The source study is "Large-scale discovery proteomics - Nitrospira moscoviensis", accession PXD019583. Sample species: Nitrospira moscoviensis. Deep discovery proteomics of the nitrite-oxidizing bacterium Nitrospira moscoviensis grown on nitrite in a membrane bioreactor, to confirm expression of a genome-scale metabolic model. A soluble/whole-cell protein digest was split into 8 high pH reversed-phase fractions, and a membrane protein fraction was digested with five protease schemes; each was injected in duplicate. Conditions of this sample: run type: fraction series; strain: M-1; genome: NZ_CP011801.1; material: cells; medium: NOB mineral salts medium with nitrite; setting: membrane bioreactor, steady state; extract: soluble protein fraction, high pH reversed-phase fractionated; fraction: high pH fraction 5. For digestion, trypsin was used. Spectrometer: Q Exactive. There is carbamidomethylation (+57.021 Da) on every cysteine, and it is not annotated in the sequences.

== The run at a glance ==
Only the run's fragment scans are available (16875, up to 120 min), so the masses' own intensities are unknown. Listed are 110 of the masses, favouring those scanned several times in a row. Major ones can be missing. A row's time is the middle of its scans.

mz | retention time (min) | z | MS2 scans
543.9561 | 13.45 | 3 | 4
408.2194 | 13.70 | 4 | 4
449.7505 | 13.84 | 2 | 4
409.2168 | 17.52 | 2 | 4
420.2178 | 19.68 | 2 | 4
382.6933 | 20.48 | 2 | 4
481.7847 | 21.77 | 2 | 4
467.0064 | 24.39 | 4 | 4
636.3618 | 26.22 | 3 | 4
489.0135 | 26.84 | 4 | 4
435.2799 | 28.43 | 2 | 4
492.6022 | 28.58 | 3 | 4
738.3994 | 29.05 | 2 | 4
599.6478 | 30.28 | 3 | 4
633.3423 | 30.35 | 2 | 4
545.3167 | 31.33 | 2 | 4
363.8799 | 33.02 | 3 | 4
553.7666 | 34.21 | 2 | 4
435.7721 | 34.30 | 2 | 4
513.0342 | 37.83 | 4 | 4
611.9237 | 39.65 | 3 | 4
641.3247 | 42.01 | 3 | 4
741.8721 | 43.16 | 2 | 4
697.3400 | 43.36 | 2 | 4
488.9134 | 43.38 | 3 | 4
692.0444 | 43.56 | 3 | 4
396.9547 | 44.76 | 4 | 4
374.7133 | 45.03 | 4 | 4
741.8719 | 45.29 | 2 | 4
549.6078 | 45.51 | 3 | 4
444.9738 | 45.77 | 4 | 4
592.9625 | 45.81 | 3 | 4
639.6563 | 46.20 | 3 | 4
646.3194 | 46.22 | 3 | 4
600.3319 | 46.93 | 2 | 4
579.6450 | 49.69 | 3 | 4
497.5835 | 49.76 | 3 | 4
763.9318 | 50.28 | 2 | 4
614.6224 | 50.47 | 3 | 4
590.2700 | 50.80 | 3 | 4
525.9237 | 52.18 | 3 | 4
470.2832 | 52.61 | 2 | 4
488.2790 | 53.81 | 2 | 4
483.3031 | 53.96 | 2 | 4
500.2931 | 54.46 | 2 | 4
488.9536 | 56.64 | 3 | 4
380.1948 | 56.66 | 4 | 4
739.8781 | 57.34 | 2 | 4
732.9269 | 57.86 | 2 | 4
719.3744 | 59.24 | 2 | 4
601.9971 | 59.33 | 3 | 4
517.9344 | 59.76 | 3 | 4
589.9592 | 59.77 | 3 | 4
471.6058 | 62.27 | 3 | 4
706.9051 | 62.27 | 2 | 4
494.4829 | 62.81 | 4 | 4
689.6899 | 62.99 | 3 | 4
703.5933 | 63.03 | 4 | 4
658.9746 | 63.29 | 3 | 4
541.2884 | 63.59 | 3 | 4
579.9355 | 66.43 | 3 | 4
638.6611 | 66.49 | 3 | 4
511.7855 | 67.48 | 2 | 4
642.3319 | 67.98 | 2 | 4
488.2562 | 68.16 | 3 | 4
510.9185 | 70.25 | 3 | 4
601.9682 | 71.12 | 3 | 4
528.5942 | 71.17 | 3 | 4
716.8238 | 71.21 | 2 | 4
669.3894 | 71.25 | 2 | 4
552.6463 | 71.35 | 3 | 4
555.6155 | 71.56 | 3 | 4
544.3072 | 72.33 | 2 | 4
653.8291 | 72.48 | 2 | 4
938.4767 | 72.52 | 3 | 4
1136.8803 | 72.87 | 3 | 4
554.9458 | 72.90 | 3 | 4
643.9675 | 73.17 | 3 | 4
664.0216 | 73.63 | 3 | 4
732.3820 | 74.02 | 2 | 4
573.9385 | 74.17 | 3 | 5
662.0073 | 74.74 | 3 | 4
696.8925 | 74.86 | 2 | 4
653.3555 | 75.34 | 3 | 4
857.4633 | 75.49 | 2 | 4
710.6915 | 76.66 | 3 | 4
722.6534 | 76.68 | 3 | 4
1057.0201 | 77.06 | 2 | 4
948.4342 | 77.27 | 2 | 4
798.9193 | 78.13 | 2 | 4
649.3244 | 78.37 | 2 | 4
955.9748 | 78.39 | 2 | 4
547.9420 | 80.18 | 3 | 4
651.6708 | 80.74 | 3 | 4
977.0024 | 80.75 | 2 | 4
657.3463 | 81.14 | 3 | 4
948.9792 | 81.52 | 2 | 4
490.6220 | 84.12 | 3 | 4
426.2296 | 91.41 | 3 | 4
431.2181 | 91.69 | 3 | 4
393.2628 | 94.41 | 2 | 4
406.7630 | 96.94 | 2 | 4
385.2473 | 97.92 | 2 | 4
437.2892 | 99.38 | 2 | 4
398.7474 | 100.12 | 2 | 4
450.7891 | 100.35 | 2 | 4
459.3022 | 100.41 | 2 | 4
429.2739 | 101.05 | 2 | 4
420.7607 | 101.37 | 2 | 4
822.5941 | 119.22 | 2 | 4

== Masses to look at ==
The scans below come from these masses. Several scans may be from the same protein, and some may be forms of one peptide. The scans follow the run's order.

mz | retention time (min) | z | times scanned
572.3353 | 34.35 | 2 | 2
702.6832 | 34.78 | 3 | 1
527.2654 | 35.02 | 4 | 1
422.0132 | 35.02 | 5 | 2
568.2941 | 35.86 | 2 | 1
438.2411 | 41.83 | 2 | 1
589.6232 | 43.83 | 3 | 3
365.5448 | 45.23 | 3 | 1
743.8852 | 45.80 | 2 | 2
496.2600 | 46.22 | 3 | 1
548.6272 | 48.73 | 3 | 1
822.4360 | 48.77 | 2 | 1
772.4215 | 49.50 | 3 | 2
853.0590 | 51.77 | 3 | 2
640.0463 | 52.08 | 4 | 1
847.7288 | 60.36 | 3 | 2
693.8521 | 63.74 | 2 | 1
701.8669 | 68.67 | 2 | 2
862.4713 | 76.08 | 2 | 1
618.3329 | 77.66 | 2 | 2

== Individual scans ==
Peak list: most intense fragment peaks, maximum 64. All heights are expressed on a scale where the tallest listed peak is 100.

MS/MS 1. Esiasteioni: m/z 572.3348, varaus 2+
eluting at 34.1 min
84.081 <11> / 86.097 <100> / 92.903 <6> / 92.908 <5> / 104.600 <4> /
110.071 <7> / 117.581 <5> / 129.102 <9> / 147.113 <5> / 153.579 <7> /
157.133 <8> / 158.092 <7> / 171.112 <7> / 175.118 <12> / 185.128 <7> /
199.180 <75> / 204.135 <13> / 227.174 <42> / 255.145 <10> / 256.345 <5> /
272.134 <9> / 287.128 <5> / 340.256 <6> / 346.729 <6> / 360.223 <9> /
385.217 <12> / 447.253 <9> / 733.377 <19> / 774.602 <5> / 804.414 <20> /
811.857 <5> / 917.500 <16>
Assignments: 84.081 = Imm-K-NH3 | 86.097 = Imm-L/I | 129.102 = y1-H2O | 147.113 = y1 | 157.133 = int IA-CO | 185.128 = int IA | 199.180 = a2 | 204.135 = y2 | 227.174 = b2 | 340.256 = b3 | 360.223 = y4 | 447.253 = y5 | 733.377 = y8 | 804.414 = y9 | 917.500 = y10
Sequence: LIIAGTQSGVGK (99%)
Source protein: Cobyrinate a,c-diamide synthase (cbiA, A0A0K2GBA6)

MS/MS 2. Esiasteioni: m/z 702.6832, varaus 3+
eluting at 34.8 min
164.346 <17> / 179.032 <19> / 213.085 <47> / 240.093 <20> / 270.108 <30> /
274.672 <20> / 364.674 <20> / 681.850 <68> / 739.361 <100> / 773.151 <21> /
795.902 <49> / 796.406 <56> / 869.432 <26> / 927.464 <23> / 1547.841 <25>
Assignments: 213.085 = int PD | 270.108 = int GPD | 681.850 = y13++ | 739.361 = y14++ | 795.902 = y15++ | 796.406 = y15++ 13C | 869.432 = y16++
Sequence: VGPDFIDSGHHTAVTGRPSR (60%)
Source protein: Cobyrinate a,c-diamide synthase (cbiA, A0A0K2GBA6), if the peptide is right

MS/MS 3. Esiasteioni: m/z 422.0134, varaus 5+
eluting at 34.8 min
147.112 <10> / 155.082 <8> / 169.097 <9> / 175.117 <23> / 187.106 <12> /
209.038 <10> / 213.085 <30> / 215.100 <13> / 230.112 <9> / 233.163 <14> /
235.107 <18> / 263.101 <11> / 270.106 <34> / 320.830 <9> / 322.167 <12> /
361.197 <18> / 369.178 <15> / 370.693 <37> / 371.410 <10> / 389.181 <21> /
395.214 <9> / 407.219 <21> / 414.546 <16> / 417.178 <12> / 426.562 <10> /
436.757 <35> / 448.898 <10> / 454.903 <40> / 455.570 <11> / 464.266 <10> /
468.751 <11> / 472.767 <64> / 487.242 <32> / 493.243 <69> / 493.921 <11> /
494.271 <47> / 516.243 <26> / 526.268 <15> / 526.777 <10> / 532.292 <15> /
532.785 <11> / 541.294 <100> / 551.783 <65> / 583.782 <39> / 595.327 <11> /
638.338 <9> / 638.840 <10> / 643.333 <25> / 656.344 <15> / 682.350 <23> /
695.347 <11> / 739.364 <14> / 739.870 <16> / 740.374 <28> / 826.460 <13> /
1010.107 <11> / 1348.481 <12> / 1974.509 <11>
Assignments: 175.117 = y1 | 270.106 = int GPD | 361.197 = y10+++ | 369.178 = b4 | 417.178 = int GPDF | 454.903 = y13+++ | 472.767 = y9++ | 493.243 = y14+++ | 516.243 = b5 | 532.292 = y10-H2O++ | 532.785 = y10-NH3++ | 541.294 = y10++ | 638.338 = y12++ | 638.840 = y12++ 13C | 656.344 = y6-NH3 | 739.364 = y14++ | 739.870 = y14++ 13C | 826.460 = y8-NH3
Sequence: VGPDFIDSGHHTAVTGRPSR (90%)
Source protein: Cobyrinate a,c-diamide synthase (cbiA, A0A0K2GBA6)

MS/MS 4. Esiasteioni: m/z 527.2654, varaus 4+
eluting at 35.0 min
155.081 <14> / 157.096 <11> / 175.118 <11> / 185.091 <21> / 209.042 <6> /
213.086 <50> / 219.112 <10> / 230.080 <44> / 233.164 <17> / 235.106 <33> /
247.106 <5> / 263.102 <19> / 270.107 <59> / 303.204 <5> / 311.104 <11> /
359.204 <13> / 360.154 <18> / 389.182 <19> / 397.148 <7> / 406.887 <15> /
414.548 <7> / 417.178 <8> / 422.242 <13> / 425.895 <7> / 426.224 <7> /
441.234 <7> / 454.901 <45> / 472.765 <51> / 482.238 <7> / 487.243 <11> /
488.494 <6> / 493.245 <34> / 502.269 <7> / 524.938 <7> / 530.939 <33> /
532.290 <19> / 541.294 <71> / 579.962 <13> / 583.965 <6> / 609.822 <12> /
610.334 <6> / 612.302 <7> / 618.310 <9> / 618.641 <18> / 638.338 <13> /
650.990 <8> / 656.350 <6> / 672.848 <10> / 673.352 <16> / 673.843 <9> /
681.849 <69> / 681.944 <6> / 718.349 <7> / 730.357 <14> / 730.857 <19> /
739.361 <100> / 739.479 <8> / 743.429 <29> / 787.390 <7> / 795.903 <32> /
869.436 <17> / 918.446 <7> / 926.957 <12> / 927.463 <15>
Same neutral mass as scan 3, at another charge and at about the same time. The peaks in common include scan 3's y1, y9++, y10++, y12++, y13+++, y14++ and y14+++.
Assignments: 155.081 = int GP | 157.096 = b2 | 175.118 = y1 | 185.091 = int PS | 213.086 = int PD | 235.106 = int DF-CO | 263.102 = int DF | 270.107 = int GPD | 359.204 = y3 | 360.154 = int PDF | 397.148 = int DSGH | 406.887 = y11+++ | 417.178 = int GPDF | 422.242 = y8++ | 425.895 = y12+++ | 454.901 = y13+++ | 472.765 = y9++ | 493.245 = y14+++ | 530.939 = y15+++ | 532.290 = y10-H2O++ | 541.294 = y10++ | 579.962 = y16+++ | 609.822 = y11++ | 618.310 = y17+++ | 618.641 = y17+++ 13C | 638.338 = y12++ | 656.350 = y6-NH3 | 672.848 = y13-H2O++ | 673.352 = y13-H2O++ 13C | 681.849 = y13++ | 730.357 = y14-H2O++ | 730.857 = y14-NH3++ | 739.361 = y14++ | 787.390 = y15-NH3++ | 795.903 = y15++ | 869.436 = y16++ | 918.446 = y17-NH3++ | 926.957 = y17++ | 927.463 = y17++ 13C
Sequence: VGPDFIDSGHHTAVTGRPSR (99%)
Source protein: Cobyrinate a,c-diamide synthase (cbiA, A0A0K2GBA6)

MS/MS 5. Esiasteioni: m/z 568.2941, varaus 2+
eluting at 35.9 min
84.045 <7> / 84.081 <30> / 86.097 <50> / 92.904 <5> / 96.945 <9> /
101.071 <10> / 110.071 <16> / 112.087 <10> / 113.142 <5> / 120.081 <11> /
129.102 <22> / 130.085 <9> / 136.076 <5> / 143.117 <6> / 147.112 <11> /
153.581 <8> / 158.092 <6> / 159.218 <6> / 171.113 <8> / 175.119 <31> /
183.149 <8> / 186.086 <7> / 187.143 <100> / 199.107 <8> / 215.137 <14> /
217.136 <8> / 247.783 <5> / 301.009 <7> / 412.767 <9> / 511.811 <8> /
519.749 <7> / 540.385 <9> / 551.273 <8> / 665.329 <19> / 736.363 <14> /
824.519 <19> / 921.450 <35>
Assignments: 86.097 = Imm-L/I | 112.087 = Imm-R-NH3 | 120.081 = Imm-F | 143.117 = int LG-CO | 158.092 = y1-NH3 | 171.113 = int LG | 175.119 = y1 | 186.086 = int GGA | 187.143 = a2 | 215.137 = b2 | 665.329 = y7 | 736.363 = y8 | 921.450 = y11
Sequence: TLGGAAGGFTAGR (90%)
Source protein: 2-amino-3-ketobutyrate coenzyme A ligase (kbl, A0A0K2GJ14)

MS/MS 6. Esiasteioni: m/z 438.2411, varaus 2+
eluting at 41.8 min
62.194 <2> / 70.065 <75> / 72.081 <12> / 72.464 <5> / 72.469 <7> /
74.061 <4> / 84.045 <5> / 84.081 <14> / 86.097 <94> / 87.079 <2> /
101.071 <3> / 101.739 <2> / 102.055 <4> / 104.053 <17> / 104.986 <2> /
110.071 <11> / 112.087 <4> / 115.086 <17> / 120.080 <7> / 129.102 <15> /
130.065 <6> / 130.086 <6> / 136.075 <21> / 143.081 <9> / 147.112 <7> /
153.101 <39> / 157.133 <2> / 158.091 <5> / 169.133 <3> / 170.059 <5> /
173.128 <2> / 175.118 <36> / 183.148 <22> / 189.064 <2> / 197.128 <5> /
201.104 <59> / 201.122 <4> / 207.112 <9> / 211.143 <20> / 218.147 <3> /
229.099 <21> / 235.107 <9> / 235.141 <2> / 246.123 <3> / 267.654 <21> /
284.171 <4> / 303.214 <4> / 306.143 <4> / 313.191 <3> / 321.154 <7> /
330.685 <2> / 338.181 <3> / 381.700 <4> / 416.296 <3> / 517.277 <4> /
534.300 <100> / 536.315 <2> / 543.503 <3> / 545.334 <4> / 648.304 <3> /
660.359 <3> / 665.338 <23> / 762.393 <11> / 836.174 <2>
Assignments: 70.065 = Imm-P | 72.081 = Imm-V | 86.097 = Imm-L/I | 104.053 = Imm-M | 112.087 = Imm-R-NH3 | 136.075 = Imm-Y | 158.091 = y1-NH3 | 169.133 = int PV-CO | 175.118 = y1 | 183.148 = a2 | 197.128 = int PV | 201.104 = int PM-CO | 211.143 = b2 | 229.099 = int PM | 267.654 = y4++ | 321.154 = y2-NH3 | 338.181 = y2 | 381.700 = y6++ | 517.277 = y4-NH3 | 534.300 = y4 | 665.338 = y5 | 762.393 = y6
Sequence: LPMPVYR (99%)
Source protein: PepSY domain-containing protein (NITMOv2_1615, A0A0K2GAZ8)

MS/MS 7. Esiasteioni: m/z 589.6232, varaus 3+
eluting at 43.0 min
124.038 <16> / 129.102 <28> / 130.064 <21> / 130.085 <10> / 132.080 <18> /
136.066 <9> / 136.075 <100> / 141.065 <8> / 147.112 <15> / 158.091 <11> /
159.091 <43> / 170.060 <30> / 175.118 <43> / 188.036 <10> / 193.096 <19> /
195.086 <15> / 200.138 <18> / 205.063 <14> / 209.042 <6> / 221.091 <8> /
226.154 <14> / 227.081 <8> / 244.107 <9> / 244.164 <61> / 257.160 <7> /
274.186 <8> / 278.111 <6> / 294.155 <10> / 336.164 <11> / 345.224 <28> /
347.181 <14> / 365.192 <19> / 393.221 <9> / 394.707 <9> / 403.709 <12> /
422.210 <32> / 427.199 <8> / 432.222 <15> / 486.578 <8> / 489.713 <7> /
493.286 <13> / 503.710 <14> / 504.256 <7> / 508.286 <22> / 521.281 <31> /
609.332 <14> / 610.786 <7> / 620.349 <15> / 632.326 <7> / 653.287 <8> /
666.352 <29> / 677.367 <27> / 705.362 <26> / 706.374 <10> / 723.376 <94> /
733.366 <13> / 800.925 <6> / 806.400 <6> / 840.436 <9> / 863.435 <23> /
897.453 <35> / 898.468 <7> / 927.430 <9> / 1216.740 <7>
Assignments: 136.075 = Imm-Y | 158.091 = y1-NH3 | 175.118 = y1 | 193.096 = int GY-CO | 195.086 = int HG | 200.138 = a2 | 205.063 = int GM(ox) | 221.091 = int GY | 257.160 = y2-NH3 | 274.186 = y2 | 278.111 = int GYG | 294.155 = int HGV | 345.224 = y3 | 347.181 = b3-H2O | 365.192 = b3 | 393.221 = int HGVV | 422.210 = b4 | 427.199 = y8-NH3++ | 493.286 = a5 | 504.256 = b5-NH3 | 508.286 = y4 | 521.281 = b5 | 609.332 = y5 | 620.349 = b6 | 666.352 = y6 | 677.367 = b7 | 705.362 = y7-H2O | 723.376 = y7 | 840.436 = b8 | 863.435 = y9-CH4SO | 897.453 = b9 | 927.430 = y9
Sequence: NIHGVVGYGM(ox)GGTYAVR (99%)
Source protein: Putative Carboxymethylenebutenolidase (NITMOv2_2241, A0A0K2GDG4)

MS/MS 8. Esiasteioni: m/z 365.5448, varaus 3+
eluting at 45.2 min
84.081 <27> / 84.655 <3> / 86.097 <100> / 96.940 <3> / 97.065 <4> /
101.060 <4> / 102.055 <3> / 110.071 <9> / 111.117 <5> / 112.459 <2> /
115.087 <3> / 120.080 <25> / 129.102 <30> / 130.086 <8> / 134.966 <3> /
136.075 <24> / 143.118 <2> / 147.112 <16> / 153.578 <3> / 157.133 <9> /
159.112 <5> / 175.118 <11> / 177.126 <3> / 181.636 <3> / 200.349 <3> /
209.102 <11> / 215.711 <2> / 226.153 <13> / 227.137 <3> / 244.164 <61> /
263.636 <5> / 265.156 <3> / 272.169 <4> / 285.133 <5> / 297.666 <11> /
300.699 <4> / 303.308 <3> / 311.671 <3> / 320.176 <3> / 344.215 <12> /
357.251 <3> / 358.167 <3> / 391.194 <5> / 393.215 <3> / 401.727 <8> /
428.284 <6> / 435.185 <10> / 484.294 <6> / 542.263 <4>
Assignments: 84.081 = Imm-K-NH3 | 86.097 = Imm-L/I | 120.080 = Imm-F | 129.102 = y1-H2O | 130.086 = y1-NH3 | 136.075 = Imm-Y | 147.112 = y1 | 226.153 = y2-H2O | 227.137 = y2-NH3 | 244.164 = y2 | 357.251 = y3 | 391.194 = b3 | 428.284 = y4
Sequence: FKDYIAIPK (99%)
Source protein: GTP pyrophosphokinase (relA, A0A0K2GGB9)

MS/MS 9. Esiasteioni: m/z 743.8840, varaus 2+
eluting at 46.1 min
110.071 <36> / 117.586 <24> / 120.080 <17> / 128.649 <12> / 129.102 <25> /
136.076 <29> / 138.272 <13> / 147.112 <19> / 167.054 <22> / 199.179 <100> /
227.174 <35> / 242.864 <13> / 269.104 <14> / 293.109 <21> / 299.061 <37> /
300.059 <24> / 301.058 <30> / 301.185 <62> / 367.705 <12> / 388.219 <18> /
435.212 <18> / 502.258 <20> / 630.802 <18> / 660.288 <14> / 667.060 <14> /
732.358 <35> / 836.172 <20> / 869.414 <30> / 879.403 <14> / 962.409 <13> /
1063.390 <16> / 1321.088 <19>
Assignments: 110.071 = Imm-H | 129.102 = y1-H2O | 136.076 = Imm-Y | 147.112 = y1 | 199.179 = a2 | 227.174 = b2 | 269.104 = int HM | 293.109 = int YE | 301.185 = y3 | 388.219 = y4 | 435.212 = y8++ | 502.258 = y5 | 630.802 = y11++ | 732.358 = y7 | 869.414 = y8
Sequence: LIYEVHMVNSPGK (99%)
Source protein: PepSY domain-containing protein (NITMOv2_1615, A0A0K2GAZ8)

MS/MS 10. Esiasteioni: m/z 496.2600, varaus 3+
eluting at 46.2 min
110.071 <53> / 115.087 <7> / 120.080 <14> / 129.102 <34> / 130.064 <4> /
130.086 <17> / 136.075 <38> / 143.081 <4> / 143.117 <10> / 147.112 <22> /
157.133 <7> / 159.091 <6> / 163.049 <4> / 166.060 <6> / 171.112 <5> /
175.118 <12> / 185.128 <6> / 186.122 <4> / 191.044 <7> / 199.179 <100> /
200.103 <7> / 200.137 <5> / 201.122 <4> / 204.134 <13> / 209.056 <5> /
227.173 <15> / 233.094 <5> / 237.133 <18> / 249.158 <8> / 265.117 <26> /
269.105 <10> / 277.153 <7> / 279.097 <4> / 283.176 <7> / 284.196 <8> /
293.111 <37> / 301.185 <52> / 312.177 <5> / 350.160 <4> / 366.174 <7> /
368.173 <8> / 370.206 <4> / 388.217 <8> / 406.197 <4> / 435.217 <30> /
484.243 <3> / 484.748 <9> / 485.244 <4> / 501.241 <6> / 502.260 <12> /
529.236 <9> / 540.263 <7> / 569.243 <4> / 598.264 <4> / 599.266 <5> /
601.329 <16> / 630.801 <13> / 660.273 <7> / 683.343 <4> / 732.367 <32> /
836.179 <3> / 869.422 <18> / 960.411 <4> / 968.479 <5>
The same neutral mass as scan 9, at another charge and at about the same time. The peaks in common include that scan's y1, y3, y4, y5, y7, y8, y8++ and y11++.
Assignments: 110.071 = Imm-H | 129.102 = y1-H2O | 130.086 = y1-NH3 | 136.075 = Imm-Y | 147.112 = y1 | 186.122 = y2-H2O | 199.179 = a2 | 204.134 = y2 | 227.173 = b2 | 237.133 = int VH | 249.158 = int IY-CO | 265.117 = int YE-CO | 269.105 = int HM | 277.153 = int IY | 283.176 = y3-H2O | 293.111 = int YE | 301.185 = y3 | 366.174 = int EVH | 368.173 = int VHM | 370.206 = y4-H2O | 388.217 = y4 | 406.197 = int IYE | 435.217 = y8++ | 484.243 = y5-H2O | 484.748 = y9++ | 502.260 = y5 | 529.236 = int YEVH | 540.263 = y10-H2O++ | 601.329 = y6 | 630.801 = y11++ | 732.367 = y7 | 869.422 = y8 | 968.479 = y9
Sequence: LIYEVHMVNSPGK (99%)
Source protein: PepSY domain-containing protein (NITMOv2_1615, A0A0K2GAZ8)

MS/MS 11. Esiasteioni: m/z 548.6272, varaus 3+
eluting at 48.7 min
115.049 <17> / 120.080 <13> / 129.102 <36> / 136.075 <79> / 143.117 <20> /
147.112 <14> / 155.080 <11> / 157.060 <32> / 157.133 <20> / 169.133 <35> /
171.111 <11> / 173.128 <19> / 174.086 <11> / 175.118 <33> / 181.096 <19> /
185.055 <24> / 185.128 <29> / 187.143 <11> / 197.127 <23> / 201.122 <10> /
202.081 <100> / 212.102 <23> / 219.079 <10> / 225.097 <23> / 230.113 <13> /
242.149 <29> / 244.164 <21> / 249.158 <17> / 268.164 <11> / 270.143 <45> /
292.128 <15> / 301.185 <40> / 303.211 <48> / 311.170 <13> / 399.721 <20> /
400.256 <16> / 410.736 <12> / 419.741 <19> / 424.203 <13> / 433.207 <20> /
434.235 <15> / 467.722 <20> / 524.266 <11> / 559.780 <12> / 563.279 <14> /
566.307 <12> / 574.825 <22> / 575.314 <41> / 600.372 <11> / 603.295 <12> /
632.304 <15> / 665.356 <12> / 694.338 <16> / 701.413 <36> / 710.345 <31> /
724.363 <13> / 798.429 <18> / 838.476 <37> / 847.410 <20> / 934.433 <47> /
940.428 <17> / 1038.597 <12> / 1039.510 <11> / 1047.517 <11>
Assignments: 129.102 = y1-H2O | 136.075 = Imm-Y | 147.112 = y1 | 174.086 = a2 | 185.055 = b2-NH3 | 202.081 = b2 | 244.164 = y2 | 301.185 = y3 | 400.256 = y4 | 410.736 = y8-H2O++ | 419.741 = y8++ | 574.825 = y11-H2O++ | 575.314 = y11-NH3++ | 600.372 = y6 | 665.356 = y12++ | 701.413 = y7 | 838.476 = y8 | 1038.597 = y10
Sequence: SNLYQSLHTTVVGPK (99%)
Source protein: GTP pyrophosphokinase (relA, A0A0K2GGB9)
Another precursor seems to contribute: AGLQASAISHFETGTR, charge 3, m/z 549.28; its peaks: 175.118 = y1 | 242.149 = b3 | 434.235 = y4 | 563.279 = y5 | 710.345 = y6 | 934.433 = y8 | 1047.517 = y9

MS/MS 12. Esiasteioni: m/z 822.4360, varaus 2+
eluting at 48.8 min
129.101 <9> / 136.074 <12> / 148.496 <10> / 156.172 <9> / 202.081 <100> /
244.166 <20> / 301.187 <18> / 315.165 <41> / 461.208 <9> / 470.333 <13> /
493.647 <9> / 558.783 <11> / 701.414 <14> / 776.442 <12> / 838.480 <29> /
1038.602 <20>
Same neutral mass as scan 11, in a different charge state and at about the same time. The peaks in common include scan 11's b2, y2, y3, y7, y8 and y10.
Assignments: 129.101 = y1-H2O | 136.074 = Imm-Y | 202.081 = b2 | 244.166 = y2 | 301.187 = y3 | 315.165 = b3 | 461.208 = b4-NH3 | 701.414 = y7 | 838.480 = y8 | 1038.602 = y10
Sequence: SNLYQSLHTTVVGPK (99%)
Source protein: GTP pyrophosphokinase (relA, A0A0K2GGB9)

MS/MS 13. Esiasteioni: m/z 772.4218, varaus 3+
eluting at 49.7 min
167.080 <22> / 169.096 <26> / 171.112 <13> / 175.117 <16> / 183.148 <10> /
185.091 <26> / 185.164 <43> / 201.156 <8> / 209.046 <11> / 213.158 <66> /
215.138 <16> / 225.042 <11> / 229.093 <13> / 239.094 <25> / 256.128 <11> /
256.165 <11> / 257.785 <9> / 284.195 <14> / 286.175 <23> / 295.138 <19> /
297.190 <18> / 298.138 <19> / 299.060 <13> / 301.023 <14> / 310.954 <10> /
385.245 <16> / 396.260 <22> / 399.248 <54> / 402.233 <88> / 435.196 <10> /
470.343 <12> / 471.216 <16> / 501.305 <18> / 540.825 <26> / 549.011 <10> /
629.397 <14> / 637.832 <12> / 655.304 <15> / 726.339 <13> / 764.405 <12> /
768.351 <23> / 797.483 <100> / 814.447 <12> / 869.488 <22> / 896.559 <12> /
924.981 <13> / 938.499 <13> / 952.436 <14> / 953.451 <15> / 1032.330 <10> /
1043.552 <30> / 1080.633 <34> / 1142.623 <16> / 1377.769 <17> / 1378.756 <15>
Assignments: 167.080 = int PS-H2O | 169.096 = int AP | 171.112 = int VA | 185.091 = int PS | 185.164 = a2 | 213.158 = b2 | 256.128 = int APS | 284.195 = b3 | 297.190 = int PAK | 298.138 = int PAE | 396.260 = int VPAK | 399.248 = y8++ | 402.233 = y4 | 471.216 = int PGGTSA | 501.305 = y5 | 540.825 = y11++ | 629.397 = y6 | 797.483 = y8 | 896.559 = y9 | 938.499 = b11 | 1043.552 = y23-NH3++ | 1080.633 = y11 | 1377.769 = y14
Sequence: LVAPSPGGTSAPAEPSVPAKVPSAK (90%)
Source protein: GTP pyrophosphokinase (relA, A0A0K2GGB9)

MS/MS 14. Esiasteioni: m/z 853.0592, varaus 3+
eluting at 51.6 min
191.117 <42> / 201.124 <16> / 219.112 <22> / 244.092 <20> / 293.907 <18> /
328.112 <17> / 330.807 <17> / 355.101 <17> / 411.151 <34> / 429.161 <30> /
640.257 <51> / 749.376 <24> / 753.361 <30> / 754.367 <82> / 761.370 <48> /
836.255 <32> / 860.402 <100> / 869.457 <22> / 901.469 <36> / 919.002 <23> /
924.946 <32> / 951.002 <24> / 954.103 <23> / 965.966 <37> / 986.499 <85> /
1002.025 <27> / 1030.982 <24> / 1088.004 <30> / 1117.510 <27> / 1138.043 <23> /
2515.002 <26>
Assignments: 191.117 = a2 | 219.112 = b2 | 754.367 = y13++ | 860.402 = y15++ | 1117.510 = y10
Sequence: AFTNEM(ox)KPDAYRPDTTAAAWER (60%)
Source protein: Putative Carboxymethylenebutenolidase (NITMOv2_2241, A0A0K2GDG4), if the peptide is right

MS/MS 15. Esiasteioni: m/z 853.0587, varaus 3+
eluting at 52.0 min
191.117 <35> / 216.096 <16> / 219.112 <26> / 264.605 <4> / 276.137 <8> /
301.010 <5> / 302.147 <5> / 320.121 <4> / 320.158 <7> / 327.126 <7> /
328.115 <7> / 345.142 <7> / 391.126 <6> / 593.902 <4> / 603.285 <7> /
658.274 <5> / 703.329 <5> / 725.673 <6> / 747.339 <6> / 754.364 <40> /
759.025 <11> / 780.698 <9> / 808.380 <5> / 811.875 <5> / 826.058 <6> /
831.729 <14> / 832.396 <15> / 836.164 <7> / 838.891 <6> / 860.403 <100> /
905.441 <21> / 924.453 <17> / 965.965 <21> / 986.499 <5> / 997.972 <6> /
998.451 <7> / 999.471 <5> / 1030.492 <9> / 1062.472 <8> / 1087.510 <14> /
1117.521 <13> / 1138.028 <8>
Assignments: 191.117 = a2 | 216.096 = int TN | 219.112 = b2 | 276.137 = int M(ox)K | 302.147 = b3-H2O | 320.158 = b3 | 327.126 = int TNE-H2O | 345.142 = int TNE | 391.126 = int NEM(ox) | 603.285 = int PDAYR | 754.364 = y13++ | 811.875 = y14++ | 831.729 = precursor-CH4SO+++ | 860.403 = y15++ | 905.441 = y8 | 924.453 = y16++ | 965.965 = y17-CH4SO++ | 997.972 = y17++ | 1117.521 = y10
Sequence: AFTNEM(ox)KPDAYRPDTTAAAWER (90%)
Source protein: Putative Carboxymethylenebutenolidase (NITMOv2_2241, A0A0K2GDG4)

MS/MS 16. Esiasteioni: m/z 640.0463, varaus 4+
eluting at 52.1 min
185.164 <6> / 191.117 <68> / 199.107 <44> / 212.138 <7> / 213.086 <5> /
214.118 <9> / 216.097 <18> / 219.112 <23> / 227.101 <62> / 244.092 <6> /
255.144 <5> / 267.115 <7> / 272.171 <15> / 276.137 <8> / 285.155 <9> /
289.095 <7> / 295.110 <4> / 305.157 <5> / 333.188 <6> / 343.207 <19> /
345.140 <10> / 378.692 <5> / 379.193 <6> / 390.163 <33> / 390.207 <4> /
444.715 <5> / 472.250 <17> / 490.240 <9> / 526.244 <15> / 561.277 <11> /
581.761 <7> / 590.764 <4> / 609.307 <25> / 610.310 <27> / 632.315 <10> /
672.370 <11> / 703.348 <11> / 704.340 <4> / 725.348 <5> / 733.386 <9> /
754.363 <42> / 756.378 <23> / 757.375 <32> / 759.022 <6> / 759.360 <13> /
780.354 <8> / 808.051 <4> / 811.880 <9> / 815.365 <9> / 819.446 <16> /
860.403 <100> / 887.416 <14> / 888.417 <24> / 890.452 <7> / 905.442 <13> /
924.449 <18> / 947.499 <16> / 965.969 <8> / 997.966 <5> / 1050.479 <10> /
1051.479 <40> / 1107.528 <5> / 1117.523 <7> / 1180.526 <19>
The same neutral mass as scan 15, in a different charge state and at about the same time. Shared peaks include scan 15's b2, y8, y10, y13++, y14++, y15++, y16++ and y17++.
Assignments: 191.117 = a2 | 214.118 = int AAA | 219.112 = b2 | 345.140 = int TNE | 444.715 = y8-NH3++ | 490.240 = y3 | 561.277 = y4 | 632.315 = y5 | 703.348 = y6 | 754.363 = y13++ | 780.354 = y20+++ | 811.880 = y14++ | 860.403 = y15++ | 888.417 = y8-NH3 | 905.442 = y8 | 924.449 = y16++ | 965.969 = y17-CH4SO++ | 997.966 = y17++ | 1117.523 = y10
Sequence: AFTNEM(ox)KPDAYRPDTTAAAWER (99%)
Source protein: Putative Carboxymethylenebutenolidase (NITMOv2_2241, A0A0K2GDG4)

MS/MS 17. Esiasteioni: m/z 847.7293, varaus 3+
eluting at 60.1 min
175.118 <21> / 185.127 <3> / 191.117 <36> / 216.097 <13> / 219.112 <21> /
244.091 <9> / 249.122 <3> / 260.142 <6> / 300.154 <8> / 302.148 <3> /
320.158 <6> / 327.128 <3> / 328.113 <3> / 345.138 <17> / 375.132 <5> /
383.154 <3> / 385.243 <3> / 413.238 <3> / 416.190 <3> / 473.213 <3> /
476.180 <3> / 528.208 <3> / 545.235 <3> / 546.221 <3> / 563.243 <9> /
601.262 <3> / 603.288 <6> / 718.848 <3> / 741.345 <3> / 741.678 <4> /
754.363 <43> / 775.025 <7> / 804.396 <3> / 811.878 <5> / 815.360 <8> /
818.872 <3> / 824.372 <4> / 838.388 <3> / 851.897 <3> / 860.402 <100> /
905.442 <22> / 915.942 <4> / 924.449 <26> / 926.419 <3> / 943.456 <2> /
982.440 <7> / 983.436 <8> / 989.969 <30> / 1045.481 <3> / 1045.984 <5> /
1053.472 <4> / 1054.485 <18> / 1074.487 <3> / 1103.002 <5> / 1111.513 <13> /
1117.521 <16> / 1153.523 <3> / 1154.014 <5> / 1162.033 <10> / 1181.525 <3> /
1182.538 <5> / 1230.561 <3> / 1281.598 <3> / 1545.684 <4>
Relative to scan 15, this peptide measures about 15.99 Da lighter. Recurring here: scan 15's b2, b3, y8, y10, y13++, y14++, y15++ and y16++. Shifted by that mass, divided by the ion's charge: that scan's y17++ to 989.969.
Assignments: 175.118 = y1 | 191.117 = a2 | 216.097 = int TN | 219.112 = b2 | 244.091 = int NE | 249.122 = int FT | 260.142 = int MK | 302.148 = b3-H2O | 320.158 = b3 | 327.128 = int TNE-H2O | 345.138 = int TNE | 375.132 = int NEM | 416.190 = b4-H2O | 473.213 = y3-NH3 | 476.180 = int TNEM | 545.235 = b5-H2O | 546.221 = b5-NH3 | 563.243 = b5 | 603.288 = int PDAYR | 718.848 = y12++ | 741.345 = y19+++ | 741.678 = y19+++ 13C | 754.363 = y13++ | 775.025 = y20+++ | 804.396 = y7 | 811.878 = y14++ | 818.872 = b14++ | 851.897 = y15-NH3++ | 860.402 = y15++ | 905.442 = y8 | 915.942 = y16-NH3++ | 924.449 = y16++ | 982.440 = b18-NH3++ | 989.969 = y17++ | 1045.481 = y18-H2O++ | 1045.984 = y18-NH3++ | 1054.485 = y18++ | 1103.002 = y19-NH3++ | 1111.513 = y19++ | 1117.521 = y10 | 1153.523 = y20-NH3++ | 1162.033 = y20++
Sequence: AFTNEMKPDAYRPDTTAAAWER (99%)
Source protein: Putative Carboxymethylenebutenolidase (NITMOv2_2241, A0A0K2GDG4)

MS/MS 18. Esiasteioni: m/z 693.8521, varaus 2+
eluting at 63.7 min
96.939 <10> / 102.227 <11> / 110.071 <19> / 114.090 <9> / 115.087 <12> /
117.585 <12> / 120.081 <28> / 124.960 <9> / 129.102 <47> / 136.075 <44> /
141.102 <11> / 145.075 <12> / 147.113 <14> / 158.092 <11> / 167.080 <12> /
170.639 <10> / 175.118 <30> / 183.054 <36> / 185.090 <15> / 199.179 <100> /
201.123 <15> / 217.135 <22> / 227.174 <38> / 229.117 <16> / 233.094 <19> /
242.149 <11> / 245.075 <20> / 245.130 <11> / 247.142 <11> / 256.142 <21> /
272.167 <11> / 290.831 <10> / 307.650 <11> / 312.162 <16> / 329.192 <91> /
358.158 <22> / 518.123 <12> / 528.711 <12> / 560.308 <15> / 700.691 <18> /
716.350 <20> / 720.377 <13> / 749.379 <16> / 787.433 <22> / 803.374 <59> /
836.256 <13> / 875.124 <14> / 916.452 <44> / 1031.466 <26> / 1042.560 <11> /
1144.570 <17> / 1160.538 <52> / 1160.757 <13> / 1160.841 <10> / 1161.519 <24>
Assignments: 158.092 = y1-NH3 | 175.118 = y1 | 199.179 = a2 | 227.174 = b2 | 312.162 = y3-NH3 | 329.192 = y3 | 358.158 = int LED | 716.350 = y6 | 803.374 = y7 | 916.452 = y8 | 1160.538 = y10
Sequence: LLEDLSCNLPGR (99%)
Source protein: Dihydrofolate synthase/folylpolyglutamate synthase (folC, A0A0K2GAG2)

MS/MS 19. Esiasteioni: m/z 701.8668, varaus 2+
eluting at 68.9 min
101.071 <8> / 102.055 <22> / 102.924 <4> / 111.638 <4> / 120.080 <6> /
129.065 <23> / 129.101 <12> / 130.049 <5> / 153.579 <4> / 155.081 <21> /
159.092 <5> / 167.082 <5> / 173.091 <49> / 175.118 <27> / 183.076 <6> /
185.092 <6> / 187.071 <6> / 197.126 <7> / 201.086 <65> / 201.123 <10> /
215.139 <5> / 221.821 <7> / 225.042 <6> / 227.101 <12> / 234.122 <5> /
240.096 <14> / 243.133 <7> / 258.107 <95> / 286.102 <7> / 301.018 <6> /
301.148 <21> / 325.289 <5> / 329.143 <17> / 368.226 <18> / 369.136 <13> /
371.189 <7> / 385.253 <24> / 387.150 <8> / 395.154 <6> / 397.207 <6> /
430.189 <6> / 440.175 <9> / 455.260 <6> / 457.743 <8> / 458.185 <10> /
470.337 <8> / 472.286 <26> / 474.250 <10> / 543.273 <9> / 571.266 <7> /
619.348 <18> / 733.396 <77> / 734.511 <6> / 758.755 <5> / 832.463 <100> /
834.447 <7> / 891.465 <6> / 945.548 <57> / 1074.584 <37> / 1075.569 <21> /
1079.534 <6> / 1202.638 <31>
Assignments: 101.071 = int GA-CO | 102.055 = Imm-E | 120.080 = Imm-F | 129.065 = int GA | 167.082 = int SP-H2O | 173.091 = a2 | 175.118 = y1 | 183.076 = b2-H2O | 185.092 = int SP | 187.071 = int EG | 201.086 = b2 | 215.139 = int EI-CO | 240.096 = b3-H2O | 243.133 = int EI | 258.107 = b3 | 301.148 = a4 | 329.143 = b4 | 368.226 = y3-NH3 | 371.189 = int GAEI | 385.253 = y3 | 387.150 = int EGAE | 430.189 = a5 | 440.175 = b5-H2O | 455.260 = y4-NH3 | 458.185 = b5 | 472.286 = y4 | 543.273 = a6 | 571.266 = b6 | 619.348 = y5 | 733.396 = y6 | 832.463 = y7 | 945.548 = y8 | 1074.584 = y9 | 1202.638 = y11
Sequence: AEGAEIVNFSPLR (99%)
Source protein: Cobyrinate a,c-diamide synthase (cbiA, A0A0K2GBA6)

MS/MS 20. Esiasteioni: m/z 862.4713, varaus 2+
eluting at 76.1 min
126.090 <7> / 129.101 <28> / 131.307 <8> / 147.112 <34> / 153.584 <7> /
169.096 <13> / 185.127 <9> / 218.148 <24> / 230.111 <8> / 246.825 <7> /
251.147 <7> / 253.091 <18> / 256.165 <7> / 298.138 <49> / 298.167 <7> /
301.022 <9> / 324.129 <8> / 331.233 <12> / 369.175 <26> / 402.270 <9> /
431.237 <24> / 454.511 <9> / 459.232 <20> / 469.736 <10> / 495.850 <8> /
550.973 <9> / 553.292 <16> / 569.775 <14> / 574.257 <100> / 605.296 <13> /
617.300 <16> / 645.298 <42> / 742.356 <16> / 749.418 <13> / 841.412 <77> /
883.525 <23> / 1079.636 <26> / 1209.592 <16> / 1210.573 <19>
Assignments: 129.101 = y1-H2O | 147.112 = y1 | 169.096 = int AP | 185.127 = int AL | 218.148 = y2 | 251.147 = int IH | 253.091 = int HD | 256.165 = int ALA | 298.138 = int PAE | 324.129 = int HDA | 331.233 = y3 | 369.175 = int PAEA | 402.270 = y4 | 431.237 = a4 | 459.232 = b4 | 469.736 = b9++ | 553.292 = int PAEALA | 569.775 = b11++ | 574.257 = b5 | 605.296 = b12++ | 617.300 = a6 | 645.298 = b6 | 742.356 = b7 | 749.418 = y15-H2O++ | 841.412 = b8 | 883.525 = y9 | 1079.636 = y11 | 1209.592 = b12
Sequence: (pyro)-QPIHDAPVPAEALALAK (99%)
Source protein: Dihydrofolate synthase/folylpolyglutamate synthase (folC, A0A0K2GAG2)

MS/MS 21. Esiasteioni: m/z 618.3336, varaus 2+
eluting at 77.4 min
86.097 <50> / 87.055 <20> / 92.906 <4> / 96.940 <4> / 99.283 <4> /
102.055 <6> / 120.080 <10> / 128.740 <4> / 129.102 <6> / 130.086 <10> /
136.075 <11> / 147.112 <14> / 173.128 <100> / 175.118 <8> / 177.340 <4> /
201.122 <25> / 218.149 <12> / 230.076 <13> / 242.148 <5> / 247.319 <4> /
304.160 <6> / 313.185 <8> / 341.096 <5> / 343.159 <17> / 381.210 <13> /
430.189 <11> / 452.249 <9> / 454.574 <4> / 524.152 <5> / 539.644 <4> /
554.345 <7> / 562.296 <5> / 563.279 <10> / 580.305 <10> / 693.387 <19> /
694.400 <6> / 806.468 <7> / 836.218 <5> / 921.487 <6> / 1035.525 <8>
Assignments: 86.097 = Imm-L/I | 87.055 = Imm-N | 129.102 = y1-H2O | 130.086 = y1-NH3 | 136.075 = Imm-Y | 147.112 = y1 | 173.128 = a2 | 201.122 = b2 | 218.149 = y2 | 230.076 = int ND | 242.148 = int IQ | 313.185 = int IQA | 343.159 = int LND | 381.210 = y3 | 430.189 = b4 | 452.249 = y4 | 563.279 = y5-NH3 | 580.305 = y5 | 693.387 = y6 | 806.468 = y7 | 921.487 = y8 | 1035.525 = y9
Sequence: SLNDLIQAYAK (99%)
Source protein: SGNH hydrolase-type esterase domain-containing protein (NITMOv2_1692, A0A0K2GBX5)

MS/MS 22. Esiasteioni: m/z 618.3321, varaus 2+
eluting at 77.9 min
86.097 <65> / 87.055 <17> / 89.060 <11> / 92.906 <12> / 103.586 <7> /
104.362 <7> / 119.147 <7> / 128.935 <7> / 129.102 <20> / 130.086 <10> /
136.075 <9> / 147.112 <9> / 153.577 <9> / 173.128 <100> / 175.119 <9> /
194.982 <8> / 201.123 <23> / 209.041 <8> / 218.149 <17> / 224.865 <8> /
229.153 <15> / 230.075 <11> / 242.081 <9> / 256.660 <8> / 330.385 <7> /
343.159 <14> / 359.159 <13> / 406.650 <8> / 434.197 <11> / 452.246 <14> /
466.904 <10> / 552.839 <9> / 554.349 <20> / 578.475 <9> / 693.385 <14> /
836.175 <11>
The same precursor as scan 21 and at about the same time. Shared peaks include that scan's b2, y1, y2, y4 and y6.
Assignments: 86.097 = Imm-L/I | 87.055 = Imm-N | 129.102 = y1-H2O | 130.086 = y1-NH3 | 136.075 = Imm-Y | 147.112 = y1 | 173.128 = a2 | 201.123 = b2 | 218.149 = y2 | 230.075 = int ND | 343.159 = int LND | 452.246 = y4 | 693.385 = y6
Sequence: SLNDLIQAYAK (99%)
Source protein: SGNH hydrolase-type esterase domain-containing protein (NITMOv2_1692, A0A0K2GBX5)

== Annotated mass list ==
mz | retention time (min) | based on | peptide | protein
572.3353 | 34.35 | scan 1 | LIIAGTQSGVGK | cbiA
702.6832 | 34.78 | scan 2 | VGPDFIDSGHHTAVTGRPSR (uncertain) | cbiA, if the peptide is right
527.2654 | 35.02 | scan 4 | VGPDFIDSGHHTAVTGRPSR | cbiA
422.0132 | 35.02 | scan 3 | VGPDFIDSGHHTAVTGRPSR | cbiA
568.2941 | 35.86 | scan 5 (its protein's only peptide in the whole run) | TLGGAAGGFTAGR | kbl (rests on one peptide)
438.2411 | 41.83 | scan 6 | LPMPVYR | PepSY domain-containing protein (A0A0K2GAZ8)
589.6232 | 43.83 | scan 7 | NIHGVVGYGM(ox)GGTYAVR | Putative Carboxymethylenebutenolidase (A0A0K2GDG4)
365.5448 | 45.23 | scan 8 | FKDYIAIPK | relA
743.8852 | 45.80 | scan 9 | LIYEVHMVNSPGK | PepSY domain-containing protein (A0A0K2GAZ8)
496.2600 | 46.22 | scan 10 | LIYEVHMVNSPGK | PepSY domain-containing protein (A0A0K2GAZ8)
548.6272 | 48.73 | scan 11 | SNLYQSLHTTVVGPK | relA
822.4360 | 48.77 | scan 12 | SNLYQSLHTTVVGPK | relA
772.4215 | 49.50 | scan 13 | LVAPSPGGTSAPAEPSVPAKVPSAK | relA
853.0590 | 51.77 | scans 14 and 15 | AFTNEM(ox)KPDAYRPDTTAAAWER | Putative Carboxymethylenebutenolidase (A0A0K2GDG4)
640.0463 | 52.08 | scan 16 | AFTNEM(ox)KPDAYRPDTTAAAWER | Putative Carboxymethylenebutenolidase (A0A0K2GDG4)
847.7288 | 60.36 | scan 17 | AFTNEMKPDAYRPDTTAAAWER | Putative Carboxymethylenebutenolidase (A0A0K2GDG4)
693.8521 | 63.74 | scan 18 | LLEDLSCNLPGR | folC
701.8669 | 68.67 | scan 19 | AEGAEIVNFSPLR | cbiA
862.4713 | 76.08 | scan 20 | (pyro)-QPIHDAPVPAEALALAK | folC
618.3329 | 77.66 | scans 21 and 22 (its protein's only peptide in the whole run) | SLNDLIQAYAK | SGNH hydrolase-type esterase domain-containing protein (A0A0K2GBX5) (rests on one peptide)

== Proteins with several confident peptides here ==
- Scans 1, 3, 4 and 19: 3 peptides of Cobyrinate a,c-diamide synthase (cbiA, A0A0K2GBA6). These scans cover residues 6-17, 40-59 and 274-286 of its 468 residues. Scan 2 may belong here too.
- Scans 6, 9 and 10: 2 peptides of PepSY domain-containing protein (NITMOv2_1615, A0A0K2GAZ8). These scans cover residues 84-96 and 143-149 of its 481 residues.
- Scans 7, 15, 16 and 17: 2 peptides of Putative Carboxymethylenebutenolidase (NITMOv2_2241, A0A0K2GDG4). These scans cover residues 144-160 and 233-254 of its 266 residues. Scan 14 may belong here too.
- Scans 8, 11, 12 and 13: 3 peptides of GTP pyrophosphokinase (relA, A0A0K2GGB9). These scans cover residues 296-319 and 547-571 of its 726 residues.
- Scans 18 and 20: 2 peptides of Dihydrofolate synthase/folylpolyglutamate synthase (folC, A0A0K2GAG2). These scans cover residues 240-251 and 382-398 of its 433 residues.